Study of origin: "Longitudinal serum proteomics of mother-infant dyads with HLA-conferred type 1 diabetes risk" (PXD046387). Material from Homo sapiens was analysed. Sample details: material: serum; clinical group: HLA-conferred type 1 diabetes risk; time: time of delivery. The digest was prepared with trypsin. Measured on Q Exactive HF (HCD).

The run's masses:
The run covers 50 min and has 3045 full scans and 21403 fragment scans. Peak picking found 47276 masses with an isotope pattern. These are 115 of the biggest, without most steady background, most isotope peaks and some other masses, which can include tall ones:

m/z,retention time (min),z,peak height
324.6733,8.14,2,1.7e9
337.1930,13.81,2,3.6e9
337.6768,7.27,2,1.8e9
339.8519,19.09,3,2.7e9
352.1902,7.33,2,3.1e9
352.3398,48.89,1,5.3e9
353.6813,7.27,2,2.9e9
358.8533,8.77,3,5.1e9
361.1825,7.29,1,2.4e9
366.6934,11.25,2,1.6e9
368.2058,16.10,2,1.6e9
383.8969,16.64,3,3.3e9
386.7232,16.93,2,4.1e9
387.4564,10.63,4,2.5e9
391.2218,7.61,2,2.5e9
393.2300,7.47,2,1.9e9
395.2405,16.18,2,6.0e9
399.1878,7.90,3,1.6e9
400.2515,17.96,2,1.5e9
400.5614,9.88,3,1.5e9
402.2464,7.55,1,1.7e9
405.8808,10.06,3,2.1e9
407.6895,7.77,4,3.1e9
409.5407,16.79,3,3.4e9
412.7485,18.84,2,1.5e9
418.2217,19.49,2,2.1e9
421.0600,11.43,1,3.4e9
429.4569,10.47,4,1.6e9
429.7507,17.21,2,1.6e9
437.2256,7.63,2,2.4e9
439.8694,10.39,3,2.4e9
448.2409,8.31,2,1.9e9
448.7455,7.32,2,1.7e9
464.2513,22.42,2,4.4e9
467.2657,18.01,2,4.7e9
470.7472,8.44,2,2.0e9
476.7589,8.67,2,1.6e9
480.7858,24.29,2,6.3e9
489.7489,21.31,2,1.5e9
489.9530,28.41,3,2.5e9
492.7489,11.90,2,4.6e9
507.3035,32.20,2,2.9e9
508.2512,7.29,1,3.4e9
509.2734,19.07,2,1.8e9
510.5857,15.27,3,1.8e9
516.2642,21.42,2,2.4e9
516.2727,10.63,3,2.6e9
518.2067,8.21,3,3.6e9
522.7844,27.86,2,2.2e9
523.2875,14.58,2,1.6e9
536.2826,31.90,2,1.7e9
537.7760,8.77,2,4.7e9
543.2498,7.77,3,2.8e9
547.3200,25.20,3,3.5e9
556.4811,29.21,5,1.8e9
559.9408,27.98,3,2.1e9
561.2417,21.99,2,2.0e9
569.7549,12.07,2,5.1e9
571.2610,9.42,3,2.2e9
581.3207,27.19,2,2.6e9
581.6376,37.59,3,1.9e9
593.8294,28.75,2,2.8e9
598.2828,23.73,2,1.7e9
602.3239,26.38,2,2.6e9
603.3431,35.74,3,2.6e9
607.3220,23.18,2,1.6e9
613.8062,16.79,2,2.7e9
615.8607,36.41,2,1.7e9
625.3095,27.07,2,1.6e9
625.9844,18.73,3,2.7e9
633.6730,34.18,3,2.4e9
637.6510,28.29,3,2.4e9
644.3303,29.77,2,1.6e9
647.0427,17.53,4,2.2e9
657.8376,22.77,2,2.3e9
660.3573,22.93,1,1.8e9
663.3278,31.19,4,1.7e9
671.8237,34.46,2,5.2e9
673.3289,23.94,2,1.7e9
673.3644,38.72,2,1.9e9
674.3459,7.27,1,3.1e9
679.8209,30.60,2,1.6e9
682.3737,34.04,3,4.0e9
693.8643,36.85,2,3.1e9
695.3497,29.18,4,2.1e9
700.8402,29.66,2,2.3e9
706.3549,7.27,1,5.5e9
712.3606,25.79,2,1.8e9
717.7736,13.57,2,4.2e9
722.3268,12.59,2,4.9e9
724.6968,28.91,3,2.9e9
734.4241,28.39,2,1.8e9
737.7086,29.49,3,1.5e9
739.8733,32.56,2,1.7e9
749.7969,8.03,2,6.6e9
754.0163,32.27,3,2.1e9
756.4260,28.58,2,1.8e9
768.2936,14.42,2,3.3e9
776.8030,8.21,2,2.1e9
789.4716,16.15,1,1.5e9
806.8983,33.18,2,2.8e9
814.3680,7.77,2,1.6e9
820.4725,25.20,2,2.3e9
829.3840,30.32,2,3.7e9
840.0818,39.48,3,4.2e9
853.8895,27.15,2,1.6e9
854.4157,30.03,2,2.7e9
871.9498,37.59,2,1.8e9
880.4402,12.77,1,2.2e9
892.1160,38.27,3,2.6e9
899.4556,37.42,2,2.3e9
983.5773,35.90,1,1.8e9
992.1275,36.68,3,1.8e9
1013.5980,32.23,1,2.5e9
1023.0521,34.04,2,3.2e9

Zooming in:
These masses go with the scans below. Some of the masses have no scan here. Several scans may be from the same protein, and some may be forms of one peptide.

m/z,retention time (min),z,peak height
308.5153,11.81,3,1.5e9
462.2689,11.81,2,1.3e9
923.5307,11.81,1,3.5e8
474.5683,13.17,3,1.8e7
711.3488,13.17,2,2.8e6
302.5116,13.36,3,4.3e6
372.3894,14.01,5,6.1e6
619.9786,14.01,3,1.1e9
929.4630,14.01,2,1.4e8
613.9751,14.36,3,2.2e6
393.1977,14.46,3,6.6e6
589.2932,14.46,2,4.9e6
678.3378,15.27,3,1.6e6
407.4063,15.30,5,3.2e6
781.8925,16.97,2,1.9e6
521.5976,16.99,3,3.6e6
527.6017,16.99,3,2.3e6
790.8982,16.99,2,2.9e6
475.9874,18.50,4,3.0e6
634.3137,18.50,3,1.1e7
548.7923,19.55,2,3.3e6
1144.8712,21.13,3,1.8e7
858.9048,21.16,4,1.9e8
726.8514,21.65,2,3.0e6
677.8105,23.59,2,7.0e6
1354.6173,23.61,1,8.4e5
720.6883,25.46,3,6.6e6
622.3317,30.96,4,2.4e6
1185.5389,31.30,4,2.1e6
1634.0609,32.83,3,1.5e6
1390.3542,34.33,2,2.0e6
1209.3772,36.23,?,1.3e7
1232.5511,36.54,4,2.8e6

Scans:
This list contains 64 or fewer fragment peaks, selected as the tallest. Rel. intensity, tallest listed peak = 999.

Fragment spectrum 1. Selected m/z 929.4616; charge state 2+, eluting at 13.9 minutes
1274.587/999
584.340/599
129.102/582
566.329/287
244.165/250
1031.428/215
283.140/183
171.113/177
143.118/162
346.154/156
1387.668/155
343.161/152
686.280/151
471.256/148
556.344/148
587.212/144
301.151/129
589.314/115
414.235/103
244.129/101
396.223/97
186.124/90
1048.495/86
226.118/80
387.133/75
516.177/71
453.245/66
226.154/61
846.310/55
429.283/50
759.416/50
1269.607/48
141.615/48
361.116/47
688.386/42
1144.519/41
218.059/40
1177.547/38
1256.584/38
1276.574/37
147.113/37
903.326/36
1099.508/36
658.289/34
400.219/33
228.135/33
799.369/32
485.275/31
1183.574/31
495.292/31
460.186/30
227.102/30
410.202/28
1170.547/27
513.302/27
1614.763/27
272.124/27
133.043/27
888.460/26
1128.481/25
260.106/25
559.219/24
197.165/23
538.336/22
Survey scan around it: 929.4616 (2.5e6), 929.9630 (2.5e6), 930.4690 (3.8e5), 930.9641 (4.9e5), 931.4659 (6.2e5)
Sequence: AVGDKLPEC[+57.0215]EAVC[+57.0215]GKPK - confident
Source protein: Haptoglobin (HP, P00738) (or a close relative)
Peak assignments: y1-H2O (129.102); imm. C(cam) (133.043); a2 (143.118); y1 (147.113); b2 (171.113); internal-GK (186.124); internal-C[+57.0215]G (218.059); y2-H2O (226.154); internal-PE (227.102); b3 (228.135); internal-DK (244.129); y2 (244.165); internal-VC[+57.0215] (260.106); internal-VGD (272.124); internal-GDK (301.151); b4 (343.161); internal-C[+57.0215]GK (346.154); internal-C[+57.0215]EA (361.116); internal-PEC[+57.0215] (387.133); internal-VGDK (400.219); internal-GDKL (414.235); y4 (429.283); b5-H2O (453.245); internal-C[+57.0215]EAV (460.186); b5 (471.256); internal-PEC[+57.0215]E (516.177); a6 (556.344); b6-H2O (566.329); b6 (584.340); internal-PEC[+57.0215]EA (587.212); y5 (589.314); internal-PEC[+57.0215]EAV (686.280); y6 (688.386); y7 (759.416); b15-NH3++ (799.369); y8 (888.460); y9 (1048.495); b10 (1099.508); b11 (1170.547); y11-H2O (1256.584); b12 (1269.607); y11 (1274.587); y12 (1387.668); b15 (1614.763)

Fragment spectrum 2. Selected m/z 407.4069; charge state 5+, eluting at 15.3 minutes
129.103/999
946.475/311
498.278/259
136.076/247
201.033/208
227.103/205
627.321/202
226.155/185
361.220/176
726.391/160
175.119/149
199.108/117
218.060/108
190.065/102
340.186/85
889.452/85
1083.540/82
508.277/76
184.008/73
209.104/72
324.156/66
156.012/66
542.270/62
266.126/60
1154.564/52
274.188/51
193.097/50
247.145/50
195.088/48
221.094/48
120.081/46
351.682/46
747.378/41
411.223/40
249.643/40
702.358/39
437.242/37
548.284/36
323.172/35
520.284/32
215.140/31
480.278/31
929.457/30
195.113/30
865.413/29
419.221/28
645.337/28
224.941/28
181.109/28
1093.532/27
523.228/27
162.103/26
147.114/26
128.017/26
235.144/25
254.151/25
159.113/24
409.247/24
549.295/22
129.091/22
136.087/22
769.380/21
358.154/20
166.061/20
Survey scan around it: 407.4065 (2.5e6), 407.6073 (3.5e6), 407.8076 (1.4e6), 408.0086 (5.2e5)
Sequence: GC[+57.0215]PKPPEIAHGYVEHSVR - confident
Source protein: Haptoglobin (HP, P00738)
Peak assignments: imm. Y (136.076); y1 (175.119); a2 (190.065); b2 (218.060); y4++ (249.643); internal-AHG (266.126); y2 (274.188); internal-PPE (324.156); internal-PEI (340.186); internal-HGY (358.154); y3 (361.220); internal-PEIA (411.223); internal-PPEI (437.242); y4 (498.278); internal-PPEIA (508.277); b5-NH3 (523.228); y9++ (542.270); internal-PEIAH (548.284); y5 (627.321); internal-PPEIAH (645.337); y6 (726.391); y13++ (747.378); y7 (889.452); y8-NH3 (929.457); y8 (946.475); y9 (1083.540); y10 (1154.564)

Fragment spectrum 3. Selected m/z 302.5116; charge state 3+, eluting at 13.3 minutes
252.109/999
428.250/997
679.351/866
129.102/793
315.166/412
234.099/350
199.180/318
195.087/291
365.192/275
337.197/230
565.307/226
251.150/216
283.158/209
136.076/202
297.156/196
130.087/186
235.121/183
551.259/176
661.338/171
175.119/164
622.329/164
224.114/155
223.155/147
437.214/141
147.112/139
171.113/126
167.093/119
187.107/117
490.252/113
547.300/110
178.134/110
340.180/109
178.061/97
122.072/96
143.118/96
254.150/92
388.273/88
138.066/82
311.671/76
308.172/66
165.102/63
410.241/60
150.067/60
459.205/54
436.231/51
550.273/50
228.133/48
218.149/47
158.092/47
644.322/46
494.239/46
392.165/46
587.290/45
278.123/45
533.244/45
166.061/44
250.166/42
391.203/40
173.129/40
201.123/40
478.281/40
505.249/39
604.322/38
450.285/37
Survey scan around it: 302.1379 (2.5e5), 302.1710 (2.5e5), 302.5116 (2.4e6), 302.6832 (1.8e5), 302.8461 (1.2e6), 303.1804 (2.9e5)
Sequence: ILGGHLD[-18.0106]AK - probable
Source protein: Haptoglobin (HP, P00738) (or a close relative)
Peak assignments: y1-H2O (129.102); y1-NH3 (130.087); internal-LG-CO (143.118); y1 (147.112); internal-GH-CO (167.093); internal-LG (171.113); internal-GH (195.087); a2 (199.180); y2-NH3 (201.123); y2 (218.149); internal-HL-CO (223.155); internal-LGG (228.133); internal-HL (251.150); internal-GGH (252.109); y5++ (283.158); y3-H2O (297.156); internal-GHL (308.172); y6++ (311.671); y3 (315.166); y7++ (340.180); internal-LGGH (365.192); y4-H2O (410.241); y4 (428.250); a5 (450.285); b5 (478.281); y5-H2O (547.300); y5 (565.307); y6-H2O (604.322); y6 (622.329); y7-H2O (661.338); y7 (679.351)

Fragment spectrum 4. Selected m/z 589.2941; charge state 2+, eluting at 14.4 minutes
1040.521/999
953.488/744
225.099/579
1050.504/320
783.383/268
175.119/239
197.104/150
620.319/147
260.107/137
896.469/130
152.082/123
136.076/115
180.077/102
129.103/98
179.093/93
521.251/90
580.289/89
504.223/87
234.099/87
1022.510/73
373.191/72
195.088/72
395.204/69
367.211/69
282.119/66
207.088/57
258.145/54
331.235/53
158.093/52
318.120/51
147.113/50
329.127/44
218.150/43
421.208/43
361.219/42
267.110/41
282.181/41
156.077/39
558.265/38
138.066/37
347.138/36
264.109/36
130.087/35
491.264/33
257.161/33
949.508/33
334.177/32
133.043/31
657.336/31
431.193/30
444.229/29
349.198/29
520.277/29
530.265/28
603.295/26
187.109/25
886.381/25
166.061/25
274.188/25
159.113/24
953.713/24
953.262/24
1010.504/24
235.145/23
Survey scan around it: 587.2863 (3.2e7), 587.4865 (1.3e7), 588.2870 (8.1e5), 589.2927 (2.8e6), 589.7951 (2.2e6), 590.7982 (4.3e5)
Sequence: HSGLYVC[+57.0215]SVR - confident
Source protein: Pregnancy-specific beta-1-glycoprotein 1 (PSG1, P11464) (or a close relative)
Peak assignments: imm. C(cam) (133.043); imm. Y (136.076); y1-NH3 (158.093); internal-SV-CO (159.113); y1 (175.119); internal-SV (187.109); a2 (197.104); b2-H2O (207.088); b2 (225.099); y2-NH3 (257.161); internal-SGL (258.145); internal-VC[+57.0215] (260.107); b3-H2O (264.109); y2 (274.188); b3 (282.119); internal-VC[+57.0215]S-H2O (329.127); internal-GLY (334.177); internal-VC[+57.0215]S (347.138); y3 (361.219); a4 (367.211); b4 (395.204); internal-SGLY (421.208); y4-NH3 (504.223); y4 (521.251); b5 (558.265); parent-H2O++ (580.289); y5-NH3 (603.295); y5 (620.319); b6 (657.336); y6 (783.383); b8-H2O (886.381); y7 (896.469); y8 (953.488); y9-H2O (1022.510); y9 (1040.521)

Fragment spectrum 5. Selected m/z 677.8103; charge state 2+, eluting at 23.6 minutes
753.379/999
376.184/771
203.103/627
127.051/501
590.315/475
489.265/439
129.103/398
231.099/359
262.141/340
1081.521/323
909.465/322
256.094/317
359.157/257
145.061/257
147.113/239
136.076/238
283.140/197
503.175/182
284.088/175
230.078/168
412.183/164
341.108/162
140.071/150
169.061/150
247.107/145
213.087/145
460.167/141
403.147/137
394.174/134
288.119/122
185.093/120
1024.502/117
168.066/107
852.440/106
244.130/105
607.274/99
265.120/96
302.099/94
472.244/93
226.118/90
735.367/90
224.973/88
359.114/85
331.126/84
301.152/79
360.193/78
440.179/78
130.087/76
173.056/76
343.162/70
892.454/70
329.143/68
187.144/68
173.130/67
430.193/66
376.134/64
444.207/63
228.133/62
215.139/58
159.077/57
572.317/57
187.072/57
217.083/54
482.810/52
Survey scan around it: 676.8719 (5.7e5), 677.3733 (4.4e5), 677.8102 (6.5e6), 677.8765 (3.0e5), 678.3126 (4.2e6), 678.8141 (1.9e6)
Sequence: [+43.0058]-TEGDGVYTLNDK - probable
Source protein: Haptoglobin (HP, P00738) (or a close relative)
Peak assignments: y1-H2O (129.103); y1-NH3 (130.087); imm. Y (136.076); b1 (145.061); y1 (147.113); internal-EG-CO (159.077); internal-EG-H2O (169.061); internal-GD (173.056); internal-EG (187.072); internal-TL-CO (187.144); internal-TL (215.139); internal-LN (228.133); internal-ND (230.078); y2-H2O (244.130); internal-YT-H2O (247.107); b2-H2O (256.094); y2 (262.141); internal-YT (265.120); internal-EGD-H2O (284.088); internal-EGD (302.099); b3 (331.126); internal-LND (343.162); y3-NH3 (359.157); y3 (376.184); internal-TLND (444.207); y4-NH3 (472.244); y4 (489.265); b5 (503.175); y5 (590.315); y6-H2O (735.367); y6 (753.379); y7 (852.440); y8 (909.465); y9 (1024.502); y10 (1081.521)

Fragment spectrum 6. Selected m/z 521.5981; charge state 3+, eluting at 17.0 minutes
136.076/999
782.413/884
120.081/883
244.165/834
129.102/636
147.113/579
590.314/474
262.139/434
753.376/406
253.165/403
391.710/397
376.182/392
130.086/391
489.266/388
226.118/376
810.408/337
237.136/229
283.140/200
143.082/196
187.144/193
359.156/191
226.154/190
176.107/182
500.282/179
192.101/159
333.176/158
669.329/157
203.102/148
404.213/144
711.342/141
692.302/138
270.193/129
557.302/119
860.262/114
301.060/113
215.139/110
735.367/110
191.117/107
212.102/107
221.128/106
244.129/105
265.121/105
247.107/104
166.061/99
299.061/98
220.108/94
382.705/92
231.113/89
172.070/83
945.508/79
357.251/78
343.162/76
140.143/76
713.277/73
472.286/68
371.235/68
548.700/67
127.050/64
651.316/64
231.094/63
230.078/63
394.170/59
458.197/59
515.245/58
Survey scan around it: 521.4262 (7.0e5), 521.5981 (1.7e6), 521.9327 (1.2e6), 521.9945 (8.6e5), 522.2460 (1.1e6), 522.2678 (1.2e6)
Against scan 5, the neutral mass is about 208.17 Da heavier. Shared peaks include that scan's y1, y2, y3, y4, y5 and y6. Moved by the same mass: that scan's b5 to 711.342 (b7 here).
Sequence: LRTEGD[-18.0106]GVYTLNDK - probable
Source protein: Haptoglobin (HP, P00738) (or a close relative)
Peak assignments: y1-H2O (129.102); y1-NH3 (130.086); imm. Y (136.076); y1 (147.113); internal-TL-CO (187.144); internal-TL (215.139); internal-ND (230.078); y2-H2O (244.129); b2-NH3 (253.165); y2 (262.139); b2 (270.193); internal-LND (343.162); y3-NH3 (359.156); b3 (371.235); y3 (376.182); a4 (472.286); y4 (489.266); b4 (500.282); b5 (557.302); y5 (590.314); b7 (711.342); y6-H2O (735.367); y6 (753.376); a8 (782.413); b8 (810.408)

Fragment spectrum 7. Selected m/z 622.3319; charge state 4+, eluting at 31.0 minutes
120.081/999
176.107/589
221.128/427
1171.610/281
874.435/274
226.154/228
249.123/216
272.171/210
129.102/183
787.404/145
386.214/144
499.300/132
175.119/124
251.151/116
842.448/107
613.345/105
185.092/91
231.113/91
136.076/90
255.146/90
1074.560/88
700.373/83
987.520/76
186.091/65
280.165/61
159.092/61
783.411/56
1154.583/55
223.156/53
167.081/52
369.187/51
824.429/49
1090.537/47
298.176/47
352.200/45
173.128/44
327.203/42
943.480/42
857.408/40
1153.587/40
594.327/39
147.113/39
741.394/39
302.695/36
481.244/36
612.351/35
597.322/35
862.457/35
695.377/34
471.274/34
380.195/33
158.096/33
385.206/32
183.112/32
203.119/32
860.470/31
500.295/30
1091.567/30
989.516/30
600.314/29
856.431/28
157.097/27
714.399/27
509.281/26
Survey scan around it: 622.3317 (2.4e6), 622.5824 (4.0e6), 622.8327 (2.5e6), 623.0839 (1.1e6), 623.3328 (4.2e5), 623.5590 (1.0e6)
Sequence: FTFTLHLETPKPSISSSNLNPR - confident
Source protein: Pregnancy-specific beta-1-glycoprotein 1 (PSG1, P11464) (or a close relative)
Peak assignments: imm. F (120.081); internal-PS-CO (157.097); y1-NH3 (158.096); internal-PS-H2O (167.081); y1 (175.119); internal-PS (185.092); a2 (221.128); internal-LH-CO (223.156); internal-PK (226.154); b2-H2O (231.113); b2 (249.123); internal-LH (251.151); y2-NH3 (255.146); y2 (272.171); internal-PSI-H2O (280.165); internal-PSI (298.176); internal-TPK (327.203); internal-TLH (352.200); y3-NH3 (369.187); internal-HLE (380.195); y7-H2O++ (385.206); y3 (386.214); y4 (499.300); y5 (613.345); y6 (700.373); b13-H2O++ (741.394); y7 (787.404); b7-H2O (842.448); y8-H2O (856.431); y8-NH3 (857.408); b7 (860.470); y8 (874.435); y9 (987.520); b8 (989.516); y10 (1074.560); y11-H2O (1153.587); y11-NH3 (1154.583); y11 (1171.610)

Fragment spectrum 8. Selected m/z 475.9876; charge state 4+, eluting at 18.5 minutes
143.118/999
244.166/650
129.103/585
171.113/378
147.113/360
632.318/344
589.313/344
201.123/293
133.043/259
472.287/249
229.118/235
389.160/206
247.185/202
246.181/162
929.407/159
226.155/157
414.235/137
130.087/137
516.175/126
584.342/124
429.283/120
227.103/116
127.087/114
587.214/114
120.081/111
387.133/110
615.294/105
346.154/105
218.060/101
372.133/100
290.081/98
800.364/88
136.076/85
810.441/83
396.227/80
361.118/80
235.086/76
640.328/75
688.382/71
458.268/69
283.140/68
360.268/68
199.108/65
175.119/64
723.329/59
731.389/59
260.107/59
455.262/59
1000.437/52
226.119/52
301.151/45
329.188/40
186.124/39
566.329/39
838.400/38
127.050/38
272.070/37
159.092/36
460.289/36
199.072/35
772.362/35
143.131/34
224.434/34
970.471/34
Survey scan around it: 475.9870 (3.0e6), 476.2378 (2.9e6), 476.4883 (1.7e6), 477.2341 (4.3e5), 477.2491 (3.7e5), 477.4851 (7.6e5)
Against scan 1, the neutral mass is about 43.01 Da heavier. Recurring here: that scan's b2, b6, y1 and y2. Shifted by that mass: that scan's y4 to 472.287, y5 to 632.318, y6 to 731.389.
Sequence: AVGDKLPEC[+57.0215]EAVC[+57.0215]GK[+43.0058]PK - probable
Source protein: Haptoglobin (HP, P00738) (or a close relative)
Peak assignments: y1-H2O (129.103); y1-NH3 (130.087); imm. C(cam) (133.043); a2 (143.118); y1 (147.113); b2 (171.113); y2-H2O (226.155); y2 (244.166); internal-GDK (301.151); internal-C[+57.0215]EA (361.118); internal-PEC[+57.0215] (387.133); internal-C[+57.0215]GK[+43.0058] (389.160); internal-GDKL (414.235); y4-NH3 (455.262); y4 (472.287); internal-PEC[+57.0215]E (516.175); b6-H2O (566.329); b6 (584.342); internal-PEC[+57.0215]EA (587.214); y5-NH3 (615.294); y5 (632.318); y6 (731.389); b8 (810.441); b9 (970.471)

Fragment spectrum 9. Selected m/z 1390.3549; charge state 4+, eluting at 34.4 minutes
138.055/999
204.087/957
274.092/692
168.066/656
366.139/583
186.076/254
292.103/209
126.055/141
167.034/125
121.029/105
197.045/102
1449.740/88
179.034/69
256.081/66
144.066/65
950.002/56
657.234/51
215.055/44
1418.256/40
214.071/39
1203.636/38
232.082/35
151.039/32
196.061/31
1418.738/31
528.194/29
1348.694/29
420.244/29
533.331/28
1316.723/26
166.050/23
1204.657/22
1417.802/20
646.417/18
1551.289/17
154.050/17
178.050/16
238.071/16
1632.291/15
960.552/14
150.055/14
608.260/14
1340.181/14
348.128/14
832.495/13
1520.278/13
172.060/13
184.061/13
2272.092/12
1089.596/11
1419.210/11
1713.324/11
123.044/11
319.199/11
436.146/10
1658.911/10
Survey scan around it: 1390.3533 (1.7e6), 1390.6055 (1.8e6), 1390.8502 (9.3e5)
Sequence: M[+15.9949]VSHHN[+2861.0001]LTTGATLINEQWLLTTAK picked at isotope +2 - probable
Source protein: Haptoglobin (HP, P00738) (or a close relative)
Peak assignments: ox HexNAc fragment (138.055); ox HexNAc fragment (144.066); ox HexNAc-2H2O (168.066); ox HexNAc-H2O (186.076); ox HexNAc (204.087); ox NeuAc-H2O (274.092); ox NeuAc (292.103); y3 (319.199); ox HexHexNAc (366.139); y4 (420.244); ox Hex2HexNAc (528.194); y5 (533.331); b5 (608.260); y6 (646.417); ox HexHexNAcNeuAc (657.234); y7 (832.495); y8 (960.552); y9 (1089.596); y10 (1203.636); y11 (1316.723); Y1++ (1449.740); Y2++ (1551.289); Y3++ (1632.291); y15 (1658.911); Y4++ (1713.324)

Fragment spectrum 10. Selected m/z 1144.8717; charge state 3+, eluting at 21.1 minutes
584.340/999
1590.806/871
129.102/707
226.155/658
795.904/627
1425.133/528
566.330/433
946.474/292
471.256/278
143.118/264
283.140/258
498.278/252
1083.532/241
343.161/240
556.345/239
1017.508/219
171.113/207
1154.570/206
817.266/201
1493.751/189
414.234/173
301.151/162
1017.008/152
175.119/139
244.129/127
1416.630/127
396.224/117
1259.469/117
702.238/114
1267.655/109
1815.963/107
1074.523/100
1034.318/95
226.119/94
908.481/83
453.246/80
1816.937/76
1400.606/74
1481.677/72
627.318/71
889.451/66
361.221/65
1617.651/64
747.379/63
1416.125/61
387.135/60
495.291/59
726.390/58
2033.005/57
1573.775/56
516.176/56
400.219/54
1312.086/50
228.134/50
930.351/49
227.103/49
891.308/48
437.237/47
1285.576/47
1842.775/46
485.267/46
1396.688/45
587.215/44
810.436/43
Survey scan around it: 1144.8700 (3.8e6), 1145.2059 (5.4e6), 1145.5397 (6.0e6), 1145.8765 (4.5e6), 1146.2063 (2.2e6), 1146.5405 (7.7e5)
Against scan 2, this peptide measures about 1399.60 Da heavier. Shared peaks include that scan's y4, y5, y6, y7, y8, y9, y10 and y13++. Shifted by that mass: scan 2's b2 to 1617.651 (b15 here).
Sequence: AVGDKLPEC[+57.0215]EADDGC[+57.0215]PKPPEIAHGYVEHSVR - confident
Source protein: Haptoglobin (HP, P00738)
Peak assignments: a2 (143.118); b2 (171.113); y1 (175.119); internal-PK (226.155); internal-PE (227.103); b3 (228.134); internal-DK (244.129); internal-GDK (301.151); b4 (343.161); y3 (361.221); internal-PEC[+57.0215] (387.135); internal-VGDK (400.219); internal-GDKL (414.234); internal-PPEI (437.237); b5-H2O (453.246); b5 (471.256); y4 (498.278); internal-PEC[+57.0215]E (516.176); a6 (556.345); b6-H2O (566.330); b6 (584.340); internal-PEC[+57.0215]EA (587.215); y5 (627.318); internal-PEC[+57.0215]EAD (702.238); y6 (726.390); y13++ (747.379); y14++ (795.904); b8 (810.436); y7 (889.451); y16++ (908.481); y8 (946.474); y18++ (1017.008); y18++ isotope (1017.508); y19++ (1074.523); y9 (1083.532); y10 (1154.570); y11 (1267.655); b12 (1285.576); y23++ (1312.086); y12 (1396.688); b13 (1400.606); y25-H2O++ (1416.125); y25-NH3++ (1416.630); y25++ (1425.133); y26++ (1481.677); y13 (1493.751); y14-NH3 (1573.775); y14 (1590.806); b15 (1617.651); y16 (1815.963); y18 (2033.005)

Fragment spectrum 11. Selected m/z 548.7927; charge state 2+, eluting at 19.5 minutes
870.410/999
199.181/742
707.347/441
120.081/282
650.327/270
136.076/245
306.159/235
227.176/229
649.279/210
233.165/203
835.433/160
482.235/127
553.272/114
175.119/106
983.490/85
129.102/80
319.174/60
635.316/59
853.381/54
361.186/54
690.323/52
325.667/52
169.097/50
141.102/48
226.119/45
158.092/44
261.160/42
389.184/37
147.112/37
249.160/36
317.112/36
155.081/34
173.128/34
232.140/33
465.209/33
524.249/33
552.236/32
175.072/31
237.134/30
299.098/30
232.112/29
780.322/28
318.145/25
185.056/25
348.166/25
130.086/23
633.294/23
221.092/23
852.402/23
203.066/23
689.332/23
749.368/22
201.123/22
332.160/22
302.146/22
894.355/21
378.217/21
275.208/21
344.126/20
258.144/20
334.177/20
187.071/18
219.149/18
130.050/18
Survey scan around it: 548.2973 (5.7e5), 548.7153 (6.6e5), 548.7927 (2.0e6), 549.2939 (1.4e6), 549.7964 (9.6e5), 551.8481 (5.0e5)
Sequence: IIYGPAYSGR - confident
Source protein: Pregnancy-specific beta-1-glycoprotein 1 (PSG1, P11464) (or a close relative)
Peak assignments: imm. Y (136.076); internal-PA-CO (141.102); internal-GP (155.081); y1-NH3 (158.092); internal-PA (169.097); y1 (175.119); a2 (199.181); internal-YG (221.092); internal-GPA (226.119); b2 (227.176); y2 (232.140); y3-NH3 (302.146); internal-YGP (318.145); y3 (319.174); y6++ (325.667); internal-PAY (332.160); internal-IYG (334.177); internal-YGPA (389.184); y4-NH3 (465.209); y4 (482.235); y5 (553.272); y6-NH3 (633.294); y6 (650.327); y7-H2O (689.332); y7-NH3 (690.323); y7 (707.347); y8-H2O (852.402); y8-NH3 (853.381); y8 (870.410); y9 (983.490)

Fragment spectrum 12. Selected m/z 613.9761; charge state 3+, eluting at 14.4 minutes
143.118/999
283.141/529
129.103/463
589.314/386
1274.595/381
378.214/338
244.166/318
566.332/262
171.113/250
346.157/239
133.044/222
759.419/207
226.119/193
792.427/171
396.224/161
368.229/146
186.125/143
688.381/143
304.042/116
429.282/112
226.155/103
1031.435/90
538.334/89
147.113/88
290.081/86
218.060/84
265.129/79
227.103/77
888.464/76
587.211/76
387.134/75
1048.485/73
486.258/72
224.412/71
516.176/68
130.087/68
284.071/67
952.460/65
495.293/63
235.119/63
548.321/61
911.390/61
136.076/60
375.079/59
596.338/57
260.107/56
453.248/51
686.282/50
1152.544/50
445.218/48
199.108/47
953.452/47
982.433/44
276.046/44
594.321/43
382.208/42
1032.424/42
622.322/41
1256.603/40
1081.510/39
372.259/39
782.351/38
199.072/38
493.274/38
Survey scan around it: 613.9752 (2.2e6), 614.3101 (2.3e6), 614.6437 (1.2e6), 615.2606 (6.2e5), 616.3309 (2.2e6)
Against scan 1, the neutral mass is about 18.00 Da lighter. Shared peaks include that scan's y2, y4, y5, y6, y7, y8, y9 and y11. Moved by the same mass: that scan's b5 to 453.248, b6 to 566.332, b10 to 1081.510, b11 to 1152.544.
Sequence: AVGD[-18.0106]KLPEC[+57.0215]EAVC[+57.0215]GKPK - probable
Source protein: Haptoglobin (HP, P00738) (or a close relative)
Peak assignments: y1-H2O (129.103); y1-NH3 (130.087); imm. C(cam) (133.044); a2 (143.118); y1 (147.113); b2 (171.113); internal-GK (186.125); internal-PE-CO (199.108); internal-C[+57.0215]G (218.060); internal-D[-18.0106]K (226.119); y2-H2O (226.155); internal-PE (227.103); y2 (244.166); internal-VC[+57.0215] (260.107); internal-GD[-18.0106]K (283.141); internal-EC[+57.0215] (290.081); internal-C[+57.0215]GK (346.157); y3 (372.259); internal-VGD[-18.0106]K (382.208); internal-PEC[+57.0215] (387.134); internal-GD[-18.0106]KL (396.224); y4 (429.282); b5 (453.248); internal-PEC[+57.0215]E (516.176); a6 (538.334); b6-H2O (548.321); b6 (566.332); internal-PEC[+57.0215]EA (587.211); y5 (589.314); internal-PEC[+57.0215]EAV (686.282); y6 (688.381); y7 (759.419); b8 (792.427); y8 (888.464); b9 (952.460); y9 (1048.485); b10 (1081.510); b11 (1152.544); y11 (1274.595)

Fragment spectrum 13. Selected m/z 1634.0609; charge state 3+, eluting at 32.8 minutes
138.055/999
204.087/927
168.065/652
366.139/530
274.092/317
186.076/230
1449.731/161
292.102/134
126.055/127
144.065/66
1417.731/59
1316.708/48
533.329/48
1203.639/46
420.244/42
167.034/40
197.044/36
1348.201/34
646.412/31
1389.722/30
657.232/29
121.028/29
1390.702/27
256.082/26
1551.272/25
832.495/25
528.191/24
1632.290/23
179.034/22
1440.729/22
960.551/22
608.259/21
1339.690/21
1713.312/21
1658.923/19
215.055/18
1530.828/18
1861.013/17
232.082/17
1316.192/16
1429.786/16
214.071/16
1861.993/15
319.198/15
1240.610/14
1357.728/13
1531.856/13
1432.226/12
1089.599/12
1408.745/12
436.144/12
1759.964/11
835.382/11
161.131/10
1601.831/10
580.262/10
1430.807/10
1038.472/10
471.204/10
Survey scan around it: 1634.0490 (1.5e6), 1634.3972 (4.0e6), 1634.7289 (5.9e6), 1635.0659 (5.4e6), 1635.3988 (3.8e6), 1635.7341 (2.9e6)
Sequence: M[+15.9949]VSHHN[+2204.7724]LTTGATLINEQWLLTTAK - probable
Source protein: Haptoglobin (HP, P00738) (or a close relative)
Peak assignments: ox HexNAc fragment (138.055); ox HexNAc fragment (144.065); ox HexNAc-2H2O (168.065); ox HexNAc-H2O (186.076); ox HexNAc (204.087); ox NeuAc-H2O (274.092); ox NeuAc (292.102); y3 (319.198); ox HexHexNAc (366.139); y4 (420.244); b4 (471.204); ox Hex2HexNAc (528.191); y5 (533.329); a5 (580.262); b5 (608.259); y6 (646.412); ox HexHexNAcNeuAc (657.232); y7 (832.495); b7 (835.382); y8 (960.551); y9 (1089.599); y10 (1203.639); y11 (1316.708); Y0++ (1348.201); y12 (1429.786); Y1++ (1449.731); y13 (1530.828); Y2++ (1551.272); Y3++ (1632.290); y15 (1658.923); Y4++ (1713.312); y16 (1759.964); y17 (1861.013)

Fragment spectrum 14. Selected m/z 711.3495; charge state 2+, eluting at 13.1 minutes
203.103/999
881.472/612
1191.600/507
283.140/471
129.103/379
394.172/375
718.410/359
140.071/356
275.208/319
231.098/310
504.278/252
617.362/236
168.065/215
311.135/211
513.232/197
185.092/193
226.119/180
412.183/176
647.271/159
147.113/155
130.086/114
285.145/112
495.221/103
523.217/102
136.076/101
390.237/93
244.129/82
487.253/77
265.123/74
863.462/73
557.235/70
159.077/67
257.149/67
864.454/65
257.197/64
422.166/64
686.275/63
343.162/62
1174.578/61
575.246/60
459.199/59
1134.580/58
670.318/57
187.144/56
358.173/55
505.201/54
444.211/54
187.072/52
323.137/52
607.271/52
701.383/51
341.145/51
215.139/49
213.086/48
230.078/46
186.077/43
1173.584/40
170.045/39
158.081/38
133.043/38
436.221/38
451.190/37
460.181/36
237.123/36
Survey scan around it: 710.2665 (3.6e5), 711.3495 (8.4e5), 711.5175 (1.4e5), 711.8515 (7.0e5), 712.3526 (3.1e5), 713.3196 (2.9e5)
Sequence: TEGD[-18.0106]GVYTLNDKK - probable
Source protein: Haptoglobin (HP, P00738) (or a close relative)
Peak assignments: y1-H2O (129.103); y1-NH3 (130.086); imm. Y (136.076); y1 (147.113); internal-EG-CO (159.077); internal-EG (187.072); internal-TL-CO (187.144); a2 (203.103); b2-H2O (213.086); internal-TL (215.139); internal-ND (230.078); b2 (231.098); internal-DK (244.129); y2-H2O (257.197); y2 (275.208); internal-GD[-18.0106]GV (311.135); internal-LND (343.162); internal-NDK (358.173); y3 (390.237); internal-TLND (444.211); y4-NH3 (487.253); y4 (504.278); b6-H2O (523.217); y5 (617.362); b7-H2O (686.275); y6-NH3 (701.383); y6 (718.410); y7-H2O (863.462); y7-NH3 (864.454); y7 (881.472); y10 (1134.580); y11-H2O (1173.584); y11-NH3 (1174.578); y11 (1191.600)

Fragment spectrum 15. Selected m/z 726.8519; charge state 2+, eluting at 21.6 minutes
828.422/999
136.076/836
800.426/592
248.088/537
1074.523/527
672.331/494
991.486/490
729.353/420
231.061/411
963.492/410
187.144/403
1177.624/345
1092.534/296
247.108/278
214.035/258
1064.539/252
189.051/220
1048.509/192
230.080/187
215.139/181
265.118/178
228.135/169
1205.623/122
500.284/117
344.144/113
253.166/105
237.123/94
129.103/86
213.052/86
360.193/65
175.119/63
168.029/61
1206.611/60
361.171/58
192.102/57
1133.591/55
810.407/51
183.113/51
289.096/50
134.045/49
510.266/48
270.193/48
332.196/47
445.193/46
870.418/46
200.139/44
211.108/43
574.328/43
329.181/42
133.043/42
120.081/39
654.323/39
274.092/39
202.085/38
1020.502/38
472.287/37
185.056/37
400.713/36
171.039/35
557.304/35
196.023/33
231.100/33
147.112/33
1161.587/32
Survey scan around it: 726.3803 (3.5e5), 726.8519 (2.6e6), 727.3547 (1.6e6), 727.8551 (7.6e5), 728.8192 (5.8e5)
Compared with scan 6, the neutral mass is about 110.08 Da lighter. Recurring here: scan 6's b2, b4 and b5.
Sequence: LRTEGDGVYTLND - confident
Source protein: Haptoglobin (HP, P00738) (or a close relative)
Peak assignments: y1 (134.045); imm. Y (136.076); internal-TL-CO (187.144); internal-LN-CO (200.139); internal-TL (215.139); internal-LN (228.135); y2-H2O (230.080); y2-NH3 (231.061); internal-TE (231.100); internal-YT-CO (237.123); internal-YT-H2O (247.108); y2 (248.088); b2-NH3 (253.166); internal-YT (265.118); b2 (270.193); internal-TLN (329.181); y3-NH3 (344.144); y3 (361.171); y4-NH3 (445.193); a4 (472.287); b4 (500.284); b5 (557.304); b6-H2O (654.323); b6 (672.331); b7 (729.353); a8 (800.426); b8-H2O (810.407); b8 (828.422); a9 (963.492); b9 (991.486); a10 (1064.539); b10-H2O (1074.523); b10 (1092.534); a11 (1177.624); b11 (1205.623)

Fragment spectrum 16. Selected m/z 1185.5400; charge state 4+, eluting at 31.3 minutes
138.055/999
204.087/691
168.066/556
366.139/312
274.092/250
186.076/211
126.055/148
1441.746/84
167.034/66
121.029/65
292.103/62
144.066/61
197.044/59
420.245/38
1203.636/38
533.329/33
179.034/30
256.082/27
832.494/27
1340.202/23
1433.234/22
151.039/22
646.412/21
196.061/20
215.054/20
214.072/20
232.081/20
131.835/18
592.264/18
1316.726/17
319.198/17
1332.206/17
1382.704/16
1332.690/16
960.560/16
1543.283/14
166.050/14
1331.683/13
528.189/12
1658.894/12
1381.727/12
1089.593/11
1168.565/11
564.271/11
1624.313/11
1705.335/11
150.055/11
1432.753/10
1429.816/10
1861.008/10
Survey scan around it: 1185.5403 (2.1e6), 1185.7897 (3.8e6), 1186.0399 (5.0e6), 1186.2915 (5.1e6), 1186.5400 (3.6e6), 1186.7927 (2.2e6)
Sequence: MVSHHNLTTGATLINEQWLLTTAK carrying about 2060 Da of N-glycan of unsettled composition - probable
Source protein: Haptoglobin (HP, P00738) (or a close relative)
Peak assignments: ox HexNAc fragment (138.055); ox HexNAc fragment (144.066); ox HexNAc-2H2O (168.066); ox HexNAc-H2O (186.076); ox HexNAc (204.087); ox NeuAc-H2O (274.092); ox NeuAc (292.103); y3 (319.198); ox HexHexNAc (366.139); y4 (420.245); ox Hex2HexNAc (528.189); y5 (533.329); a5 (564.271); b5 (592.264); y6 (646.412); y7 (832.494); y8 (960.560); y9 (1089.593); y10 (1203.636); y11 (1316.726); Y0++ (1340.202); y12 (1429.816); Y1++ (1441.746); Y2++ (1543.283); Y3++ (1624.313); y15 (1658.894); Y4++ (1705.335); y17 (1861.008)

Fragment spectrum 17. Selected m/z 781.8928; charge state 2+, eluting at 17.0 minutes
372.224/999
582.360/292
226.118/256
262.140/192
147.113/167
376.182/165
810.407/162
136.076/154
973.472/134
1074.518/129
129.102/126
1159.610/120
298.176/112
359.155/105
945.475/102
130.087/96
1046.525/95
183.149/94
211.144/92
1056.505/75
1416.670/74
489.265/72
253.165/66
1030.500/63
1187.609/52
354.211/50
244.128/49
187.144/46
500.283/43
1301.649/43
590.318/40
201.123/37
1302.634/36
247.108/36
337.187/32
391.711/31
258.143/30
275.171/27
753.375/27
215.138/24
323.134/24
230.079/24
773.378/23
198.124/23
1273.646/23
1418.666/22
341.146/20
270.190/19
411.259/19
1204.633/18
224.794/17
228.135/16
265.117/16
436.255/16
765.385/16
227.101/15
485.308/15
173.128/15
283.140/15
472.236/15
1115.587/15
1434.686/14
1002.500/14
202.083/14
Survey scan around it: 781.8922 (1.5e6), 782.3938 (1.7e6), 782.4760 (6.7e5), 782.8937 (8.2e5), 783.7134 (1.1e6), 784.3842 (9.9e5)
The same neutral mass as scan 6, in a different charge state and at about the same time. Recurring here: that scan's b4, b8, y1, y2, y3, y4, y5 and y6.
Sequence: LRTEGD[-18.0106]GVYTLNDK - likely
Source protein: Haptoglobin (HP, P00738) (or a close relative), if the peptide is right
Peak assignments: y1-H2O (129.102); y1-NH3 (130.087); imm. Y (136.076); y1 (147.113); y2-H2O (244.128); b2-NH3 (253.165); y2 (262.140); b2 (270.190); b3-NH3 (354.211); y3-NH3 (359.155); y3 (376.182); y4-NH3 (472.236); y4 (489.265); b4 (500.283); y5 (590.318); y6 (753.375); parent-NH3++ (773.378); b8 (810.407); a9 (945.475); b9 (973.472); a10 (1046.525); b10-H2O (1056.505); b10 (1074.518); a11 (1159.610); b11 (1187.609); a12 (1273.646); b12 (1301.649); b13 (1416.670)

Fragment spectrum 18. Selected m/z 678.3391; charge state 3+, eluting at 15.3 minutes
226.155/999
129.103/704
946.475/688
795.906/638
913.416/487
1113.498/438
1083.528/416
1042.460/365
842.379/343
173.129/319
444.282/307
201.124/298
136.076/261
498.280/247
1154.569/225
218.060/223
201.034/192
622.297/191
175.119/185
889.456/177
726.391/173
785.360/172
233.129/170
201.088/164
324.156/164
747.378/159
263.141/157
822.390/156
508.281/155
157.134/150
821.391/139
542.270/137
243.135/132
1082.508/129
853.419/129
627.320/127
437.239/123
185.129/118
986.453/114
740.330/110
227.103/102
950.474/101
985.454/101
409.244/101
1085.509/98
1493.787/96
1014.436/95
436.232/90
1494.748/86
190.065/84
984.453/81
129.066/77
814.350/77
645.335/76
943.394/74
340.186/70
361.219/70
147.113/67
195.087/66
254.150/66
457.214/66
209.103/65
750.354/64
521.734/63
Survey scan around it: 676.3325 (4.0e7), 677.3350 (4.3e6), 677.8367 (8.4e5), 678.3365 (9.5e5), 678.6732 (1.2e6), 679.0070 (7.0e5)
Same neutral mass as scan 2, in a different charge state and at about the same time. Shared peaks include scan 2's y5, y6, y7, y8, y9, y9++, y10 and y13++.
Sequence: GC[+57.0215]PKPPEIAHGYVEHSVR - confident
Source protein: Haptoglobin (HP, P00738)
Peak assignments: imm. Y (136.076); y1 (175.119); a2 (190.065); b2 (218.060); internal-PPE (324.156); internal-PEI (340.186); y3 (361.219); internal-PPEI (437.239); y4 (498.280); internal-PPEIA (508.281); y9++ (542.270); y5 (627.320); internal-PPEIAH (645.335); y6 (726.391); y13++ (747.378); y14++ (795.906); y7 (889.456); y8 (946.475); b9 (950.474); y9 (1083.528); y10 (1154.569)

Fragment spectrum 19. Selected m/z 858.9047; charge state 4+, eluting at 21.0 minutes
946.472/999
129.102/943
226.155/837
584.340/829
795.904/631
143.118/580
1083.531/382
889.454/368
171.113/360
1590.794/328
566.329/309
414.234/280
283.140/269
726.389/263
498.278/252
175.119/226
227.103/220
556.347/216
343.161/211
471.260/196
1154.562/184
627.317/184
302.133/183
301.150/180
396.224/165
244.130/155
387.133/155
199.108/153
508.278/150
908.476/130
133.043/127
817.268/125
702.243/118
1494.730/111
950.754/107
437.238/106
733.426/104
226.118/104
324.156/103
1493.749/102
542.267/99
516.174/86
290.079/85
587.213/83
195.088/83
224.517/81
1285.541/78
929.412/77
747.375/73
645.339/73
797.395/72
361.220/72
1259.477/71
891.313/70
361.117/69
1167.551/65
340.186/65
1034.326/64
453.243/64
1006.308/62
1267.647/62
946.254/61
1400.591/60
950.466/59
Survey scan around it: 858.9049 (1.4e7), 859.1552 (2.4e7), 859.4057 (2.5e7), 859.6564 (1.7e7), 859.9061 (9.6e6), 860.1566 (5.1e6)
Same neutral mass as scan 10, at another charge and at about the same time. The peaks in common include scan 10's y9, y10, y11, y13, y13++, y14, y14++ and y16++.
Sequence: AVGDKLPEC[+57.0215]EADDGC[+57.0215]PKPPEIAHGYVEHSVR - confident
Source protein: Haptoglobin (HP, P00738)
Peak assignments: imm. C(cam) (133.043); a2 (143.118); b2 (171.113); y1 (175.119); internal-HG (195.088); internal-PE-CO (199.108); internal-PK (226.155); internal-PE (227.103); internal-DK (244.130); internal-EC[+57.0215] (290.079); internal-GDK (301.150); internal-PPE (324.156); internal-LPE (340.186); b4 (343.161); internal-C[+57.0215]EA (361.117); y3 (361.220); internal-PEC[+57.0215] (387.133); internal-GDKL (414.234); internal-PPEI (437.238); b5-H2O (453.243); b5 (471.260); y4 (498.278); internal-PPEIA (508.278); internal-PEC[+57.0215]E (516.174); y9++ (542.267); a6 (556.347); b6-H2O (566.329); b6 (584.340); internal-PEC[+57.0215]EA (587.213); y5 (627.317); internal-PPEIAH (645.339); internal-PEC[+57.0215]EAD (702.243); y6 (726.389); y13++ (747.375); y14++ (795.904); y7 (889.454); y16++ (908.476); y8 (946.472); y9 (1083.531); y10 (1154.562); y21++ (1167.551); y11 (1267.647); b13 (1400.591); y13 (1493.749); y14 (1590.794)

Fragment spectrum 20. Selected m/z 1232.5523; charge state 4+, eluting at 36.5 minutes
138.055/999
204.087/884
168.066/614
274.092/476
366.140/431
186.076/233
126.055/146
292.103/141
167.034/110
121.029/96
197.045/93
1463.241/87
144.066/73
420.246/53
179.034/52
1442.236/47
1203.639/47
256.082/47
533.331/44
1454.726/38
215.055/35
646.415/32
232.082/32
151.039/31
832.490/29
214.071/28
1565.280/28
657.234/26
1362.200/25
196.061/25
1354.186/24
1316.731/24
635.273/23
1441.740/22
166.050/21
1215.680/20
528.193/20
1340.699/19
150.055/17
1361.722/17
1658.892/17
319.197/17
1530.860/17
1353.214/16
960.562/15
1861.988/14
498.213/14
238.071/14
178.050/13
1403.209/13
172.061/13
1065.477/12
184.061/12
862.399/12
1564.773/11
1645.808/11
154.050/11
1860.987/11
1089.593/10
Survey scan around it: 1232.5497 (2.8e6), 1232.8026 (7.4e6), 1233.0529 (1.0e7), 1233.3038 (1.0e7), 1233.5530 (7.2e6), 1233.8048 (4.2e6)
Sequence: no peptide assigned

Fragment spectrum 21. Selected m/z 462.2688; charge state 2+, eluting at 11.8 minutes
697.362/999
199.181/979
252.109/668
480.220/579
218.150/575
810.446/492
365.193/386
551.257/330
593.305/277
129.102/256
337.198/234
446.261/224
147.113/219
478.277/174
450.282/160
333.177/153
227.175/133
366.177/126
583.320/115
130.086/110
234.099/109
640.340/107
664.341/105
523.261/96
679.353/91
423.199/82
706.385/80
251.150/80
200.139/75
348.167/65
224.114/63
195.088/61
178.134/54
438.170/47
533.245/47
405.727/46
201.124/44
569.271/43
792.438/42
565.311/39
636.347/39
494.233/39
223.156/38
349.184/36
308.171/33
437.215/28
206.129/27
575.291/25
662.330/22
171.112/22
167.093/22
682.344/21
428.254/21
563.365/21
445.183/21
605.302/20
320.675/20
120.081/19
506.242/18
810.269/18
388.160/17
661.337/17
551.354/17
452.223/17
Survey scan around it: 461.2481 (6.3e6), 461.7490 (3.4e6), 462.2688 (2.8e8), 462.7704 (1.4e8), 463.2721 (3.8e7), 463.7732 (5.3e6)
Relative to scan 3, the neutral mass is about 18.01 Da heavier. Shared peaks include that scan's b5, y1 and y2. Shifted by that mass, divided by the ion's charge: that scan's y3 to 333.177, y4 to 446.261, y5 to 583.320, y6 to 640.340, y6++ to 320.675.
Sequence: ILGGHLDAK - confident
Source protein: Haptoglobin (HP, P00738) (or a close relative)
Peak assignments: y1-H2O (129.102); y1-NH3 (130.086); y1 (147.113); internal-GH-CO (167.093); internal-LG (171.112); internal-GH (195.088); a2 (199.181); y2-H2O (200.139); y2-NH3 (201.124); y2 (218.150); internal-HL-CO (223.156); b2 (227.175); internal-HL (251.150); internal-GGH (252.109); internal-GHL (308.171); y6++ (320.675); y3 (333.177); y7++ (349.184); internal-LGGH (365.193); internal-HLD (366.177); y8++ (405.727); internal-GHLD (423.199); y4-H2O (428.254); internal-HLDA (437.215); y4 (446.261); a5 (450.282); b5 (478.277); y5-H2O (565.311); y5 (583.320); y6 (640.340); y7-H2O (679.353); y7 (697.362); b7 (706.385); y8-H2O (792.438); y8 (810.446)

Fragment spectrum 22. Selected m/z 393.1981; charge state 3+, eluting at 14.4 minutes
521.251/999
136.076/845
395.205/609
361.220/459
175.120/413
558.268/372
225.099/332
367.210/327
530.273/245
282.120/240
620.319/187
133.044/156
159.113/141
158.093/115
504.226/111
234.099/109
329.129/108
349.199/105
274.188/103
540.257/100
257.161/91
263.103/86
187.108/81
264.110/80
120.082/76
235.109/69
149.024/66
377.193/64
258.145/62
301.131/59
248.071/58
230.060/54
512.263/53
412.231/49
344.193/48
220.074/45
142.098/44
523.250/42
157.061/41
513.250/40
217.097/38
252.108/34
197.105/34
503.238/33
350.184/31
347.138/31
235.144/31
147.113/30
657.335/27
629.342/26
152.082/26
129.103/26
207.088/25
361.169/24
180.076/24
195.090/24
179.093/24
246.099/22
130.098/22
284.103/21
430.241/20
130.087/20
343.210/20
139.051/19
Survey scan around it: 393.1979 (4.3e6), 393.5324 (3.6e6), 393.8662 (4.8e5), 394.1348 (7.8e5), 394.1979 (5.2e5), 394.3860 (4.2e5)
Same neutral mass as scan 4, in a different charge state and at about the same time. Recurring here: that scan's b4, b5, b6, y1, y2, y3, y4 and y5.
Sequence: HSGLYVC[+57.0215]SVR - confident
Source protein: Pregnancy-specific beta-1-glycoprotein 1 (PSG1, P11464) (or a close relative)
Peak assignments: imm. C(cam) (133.044); imm. Y (136.076); y1-NH3 (158.093); internal-SV-CO (159.113); y1 (175.120); internal-SV (187.108); a2 (197.105); b2-H2O (207.088); internal-C[+57.0215]S-CO (220.074); b2 (225.099); internal-C[+57.0215]S-H2O (230.060); internal-C[+57.0215]S (248.071); y2-NH3 (257.161); internal-SGL (258.145); b3-H2O (264.110); y2 (274.188); b3 (282.120); internal-VC[+57.0215]S-H2O (329.129); y3-H2O (343.210); y3-NH3 (344.193); internal-VC[+57.0215]S (347.138); y3 (361.220); a4 (367.210); b4-H2O (377.193); b4 (395.205); y4-H2O (503.238); y4-NH3 (504.226); y4 (521.251); a5 (530.273); b5-H2O (540.257); b5 (558.268); y5 (620.319); a6 (629.342); b6 (657.335)

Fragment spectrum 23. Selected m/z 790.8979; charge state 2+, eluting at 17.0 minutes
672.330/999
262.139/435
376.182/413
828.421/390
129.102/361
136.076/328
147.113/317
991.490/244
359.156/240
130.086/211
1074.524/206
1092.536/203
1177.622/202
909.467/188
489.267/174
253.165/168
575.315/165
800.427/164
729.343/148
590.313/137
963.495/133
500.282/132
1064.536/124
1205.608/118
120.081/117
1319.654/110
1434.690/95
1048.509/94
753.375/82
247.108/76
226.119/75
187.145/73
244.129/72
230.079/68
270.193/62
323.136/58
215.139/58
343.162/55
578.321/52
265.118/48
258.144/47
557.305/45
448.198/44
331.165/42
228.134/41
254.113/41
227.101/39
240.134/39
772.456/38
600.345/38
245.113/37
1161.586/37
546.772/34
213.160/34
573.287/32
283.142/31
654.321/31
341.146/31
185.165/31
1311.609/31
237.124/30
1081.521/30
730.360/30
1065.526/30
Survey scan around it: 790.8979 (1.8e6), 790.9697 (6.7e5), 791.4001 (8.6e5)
Compared with scan 6, the neutral mass is about 18.01 Da heavier. Shared peaks include scan 6's b4, b5, y1, y2, y3, y4, y5 and y6. Shifted by that mass: that scan's b7 to 729.343, b8 to 828.421.
Sequence: LRTEGDGVYTLNDK - confident
Source protein: Haptoglobin (HP, P00738) (or a close relative)
Peak assignments: y1-H2O (129.102); y1-NH3 (130.086); imm. Y (136.076); y1 (147.113); internal-TL-CO (187.145); internal-TL (215.139); internal-LN (228.134); internal-ND (230.079); internal-YT-CO (237.124); y2-H2O (244.129); y2-NH3 (245.113); internal-YT-H2O (247.108); b2-NH3 (253.165); y2 (262.139); internal-YT (265.118); b2 (270.193); internal-LND (343.162); y3-NH3 (359.156); y3 (376.182); y4 (489.267); b4 (500.282); b10++ (546.772); b5 (557.305); y5-NH3 (573.287); y5 (590.313); b6-H2O (654.321); b6 (672.330); b7 (729.343); y6 (753.375); a8 (800.427); b8 (828.421); y8 (909.467); a9 (963.495); b9 (991.490); a10 (1064.536); b10-H2O (1074.524); y10 (1081.521); b10 (1092.536); a11 (1177.622); b11 (1205.608); y12 (1311.609); b12 (1319.654); b13 (1434.690)

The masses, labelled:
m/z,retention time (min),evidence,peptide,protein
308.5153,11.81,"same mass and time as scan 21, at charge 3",ILGGHLDAK,HP (or a close relative)
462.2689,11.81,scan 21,ILGGHLDAK,HP (or a close relative)
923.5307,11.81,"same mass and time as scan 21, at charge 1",ILGGHLDAK,HP (or a close relative)
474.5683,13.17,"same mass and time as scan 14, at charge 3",TEGD[-18.0106]GVYTLNDKK,HP (or a close relative)
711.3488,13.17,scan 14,TEGD[-18.0106]GVYTLNDKK,HP (or a close relative)
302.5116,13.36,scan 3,ILGGHLD[-18.0106]AK,HP (or a close relative)
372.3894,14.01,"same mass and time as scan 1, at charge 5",AVGDKLPEC[+57.0215]EAVC[+57.0215]GKPK,HP (or a close relative)
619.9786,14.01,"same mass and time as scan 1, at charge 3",AVGDKLPEC[+57.0215]EAVC[+57.0215]GKPK,HP (or a close relative)
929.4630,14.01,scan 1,AVGDKLPEC[+57.0215]EAVC[+57.0215]GKPK,HP (or a close relative)
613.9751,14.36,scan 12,AVGD[-18.0106]KLPEC[+57.0215]EAVC[+57.0215]GKPK,HP (or a close relative)
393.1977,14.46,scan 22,HSGLYVC[+57.0215]SVR,PSG1 (or a close relative)
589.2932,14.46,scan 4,HSGLYVC[+57.0215]SVR,PSG1 (or a close relative)
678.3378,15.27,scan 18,GC[+57.0215]PKPPEIAHGYVEHSVR,HP
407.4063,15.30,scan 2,GC[+57.0215]PKPPEIAHGYVEHSVR,HP
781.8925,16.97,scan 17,LRTEGD[-18.0106]GVYTLNDK (uncertain),"HP (or a close relative), if the peptide is right"
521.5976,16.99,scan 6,LRTEGD[-18.0106]GVYTLNDK,HP (or a close relative)
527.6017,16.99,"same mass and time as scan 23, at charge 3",LRTEGDGVYTLNDK,HP (or a close relative)
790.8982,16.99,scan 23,LRTEGDGVYTLNDK,HP (or a close relative)
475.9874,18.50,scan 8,AVGDKLPEC[+57.0215]EAVC[+57.0215]GK[+43.0058]PK,HP (or a close relative)
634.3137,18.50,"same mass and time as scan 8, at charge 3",AVGDKLPEC[+57.0215]EAVC[+57.0215]GK[+43.0058]PK,HP (or a close relative)
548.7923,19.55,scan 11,IIYGPAYSGR,PSG1 (or a close relative)
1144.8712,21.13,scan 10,AVGDKLPEC[+57.0215]EADDGC[+57.0215]PKPPEIAHGYVEHSVR,HP
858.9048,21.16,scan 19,AVGDKLPEC[+57.0215]EADDGC[+57.0215]PKPPEIAHGYVEHSVR,HP
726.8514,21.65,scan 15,LRTEGDGVYTLND,HP (or a close relative)
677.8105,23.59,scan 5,[+43.0058]-TEGDGVYTLNDK,HP (or a close relative)
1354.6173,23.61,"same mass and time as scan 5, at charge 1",[+43.0058]-TEGDGVYTLNDK,HP (or a close relative)
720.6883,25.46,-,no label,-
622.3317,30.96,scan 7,FTFTLHLETPKPSISSSNLNPR,PSG1 (or a close relative)
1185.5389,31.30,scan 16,MVSHHNLTTGATLINEQWLLTTAK plus an N-glycan near 2060 Da; its composition is open,HP (or a close relative)
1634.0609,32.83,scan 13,M[+15.9949]VSHHN[+2204.7724]LTTGATLINEQWLLTTAK,HP (or a close relative)
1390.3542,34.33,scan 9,M[+15.9949]VSHHN[+2861.0001]LTTGATLINEQWLLTTAK picked at isotope +2,HP (or a close relative)
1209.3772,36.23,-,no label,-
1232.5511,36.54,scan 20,no label,-

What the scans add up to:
- Scans 1, 2, 3, 5, 6, 8, 9, 10, 12, 13, 14, 15, 16, 18, 19, 21 and 23: 9 peptides of Haptoglobin (HP, P00738). These scans cover residues 32-49, 58-72, 78-108, 137-153, 162-170 and 179-202 of its 406 residues. 7 of the peptides could also come from a close relative. Scan 17 may belong here too.
- Scans 4, 7, 11 and 22: 3 peptides of Pregnancy-specific beta-1-glycoprotein 1 (PSG1, P11464). These scans cover residues 89-98, 138-159 and 388-397 of its 419 residues. Each could also come from a close relative.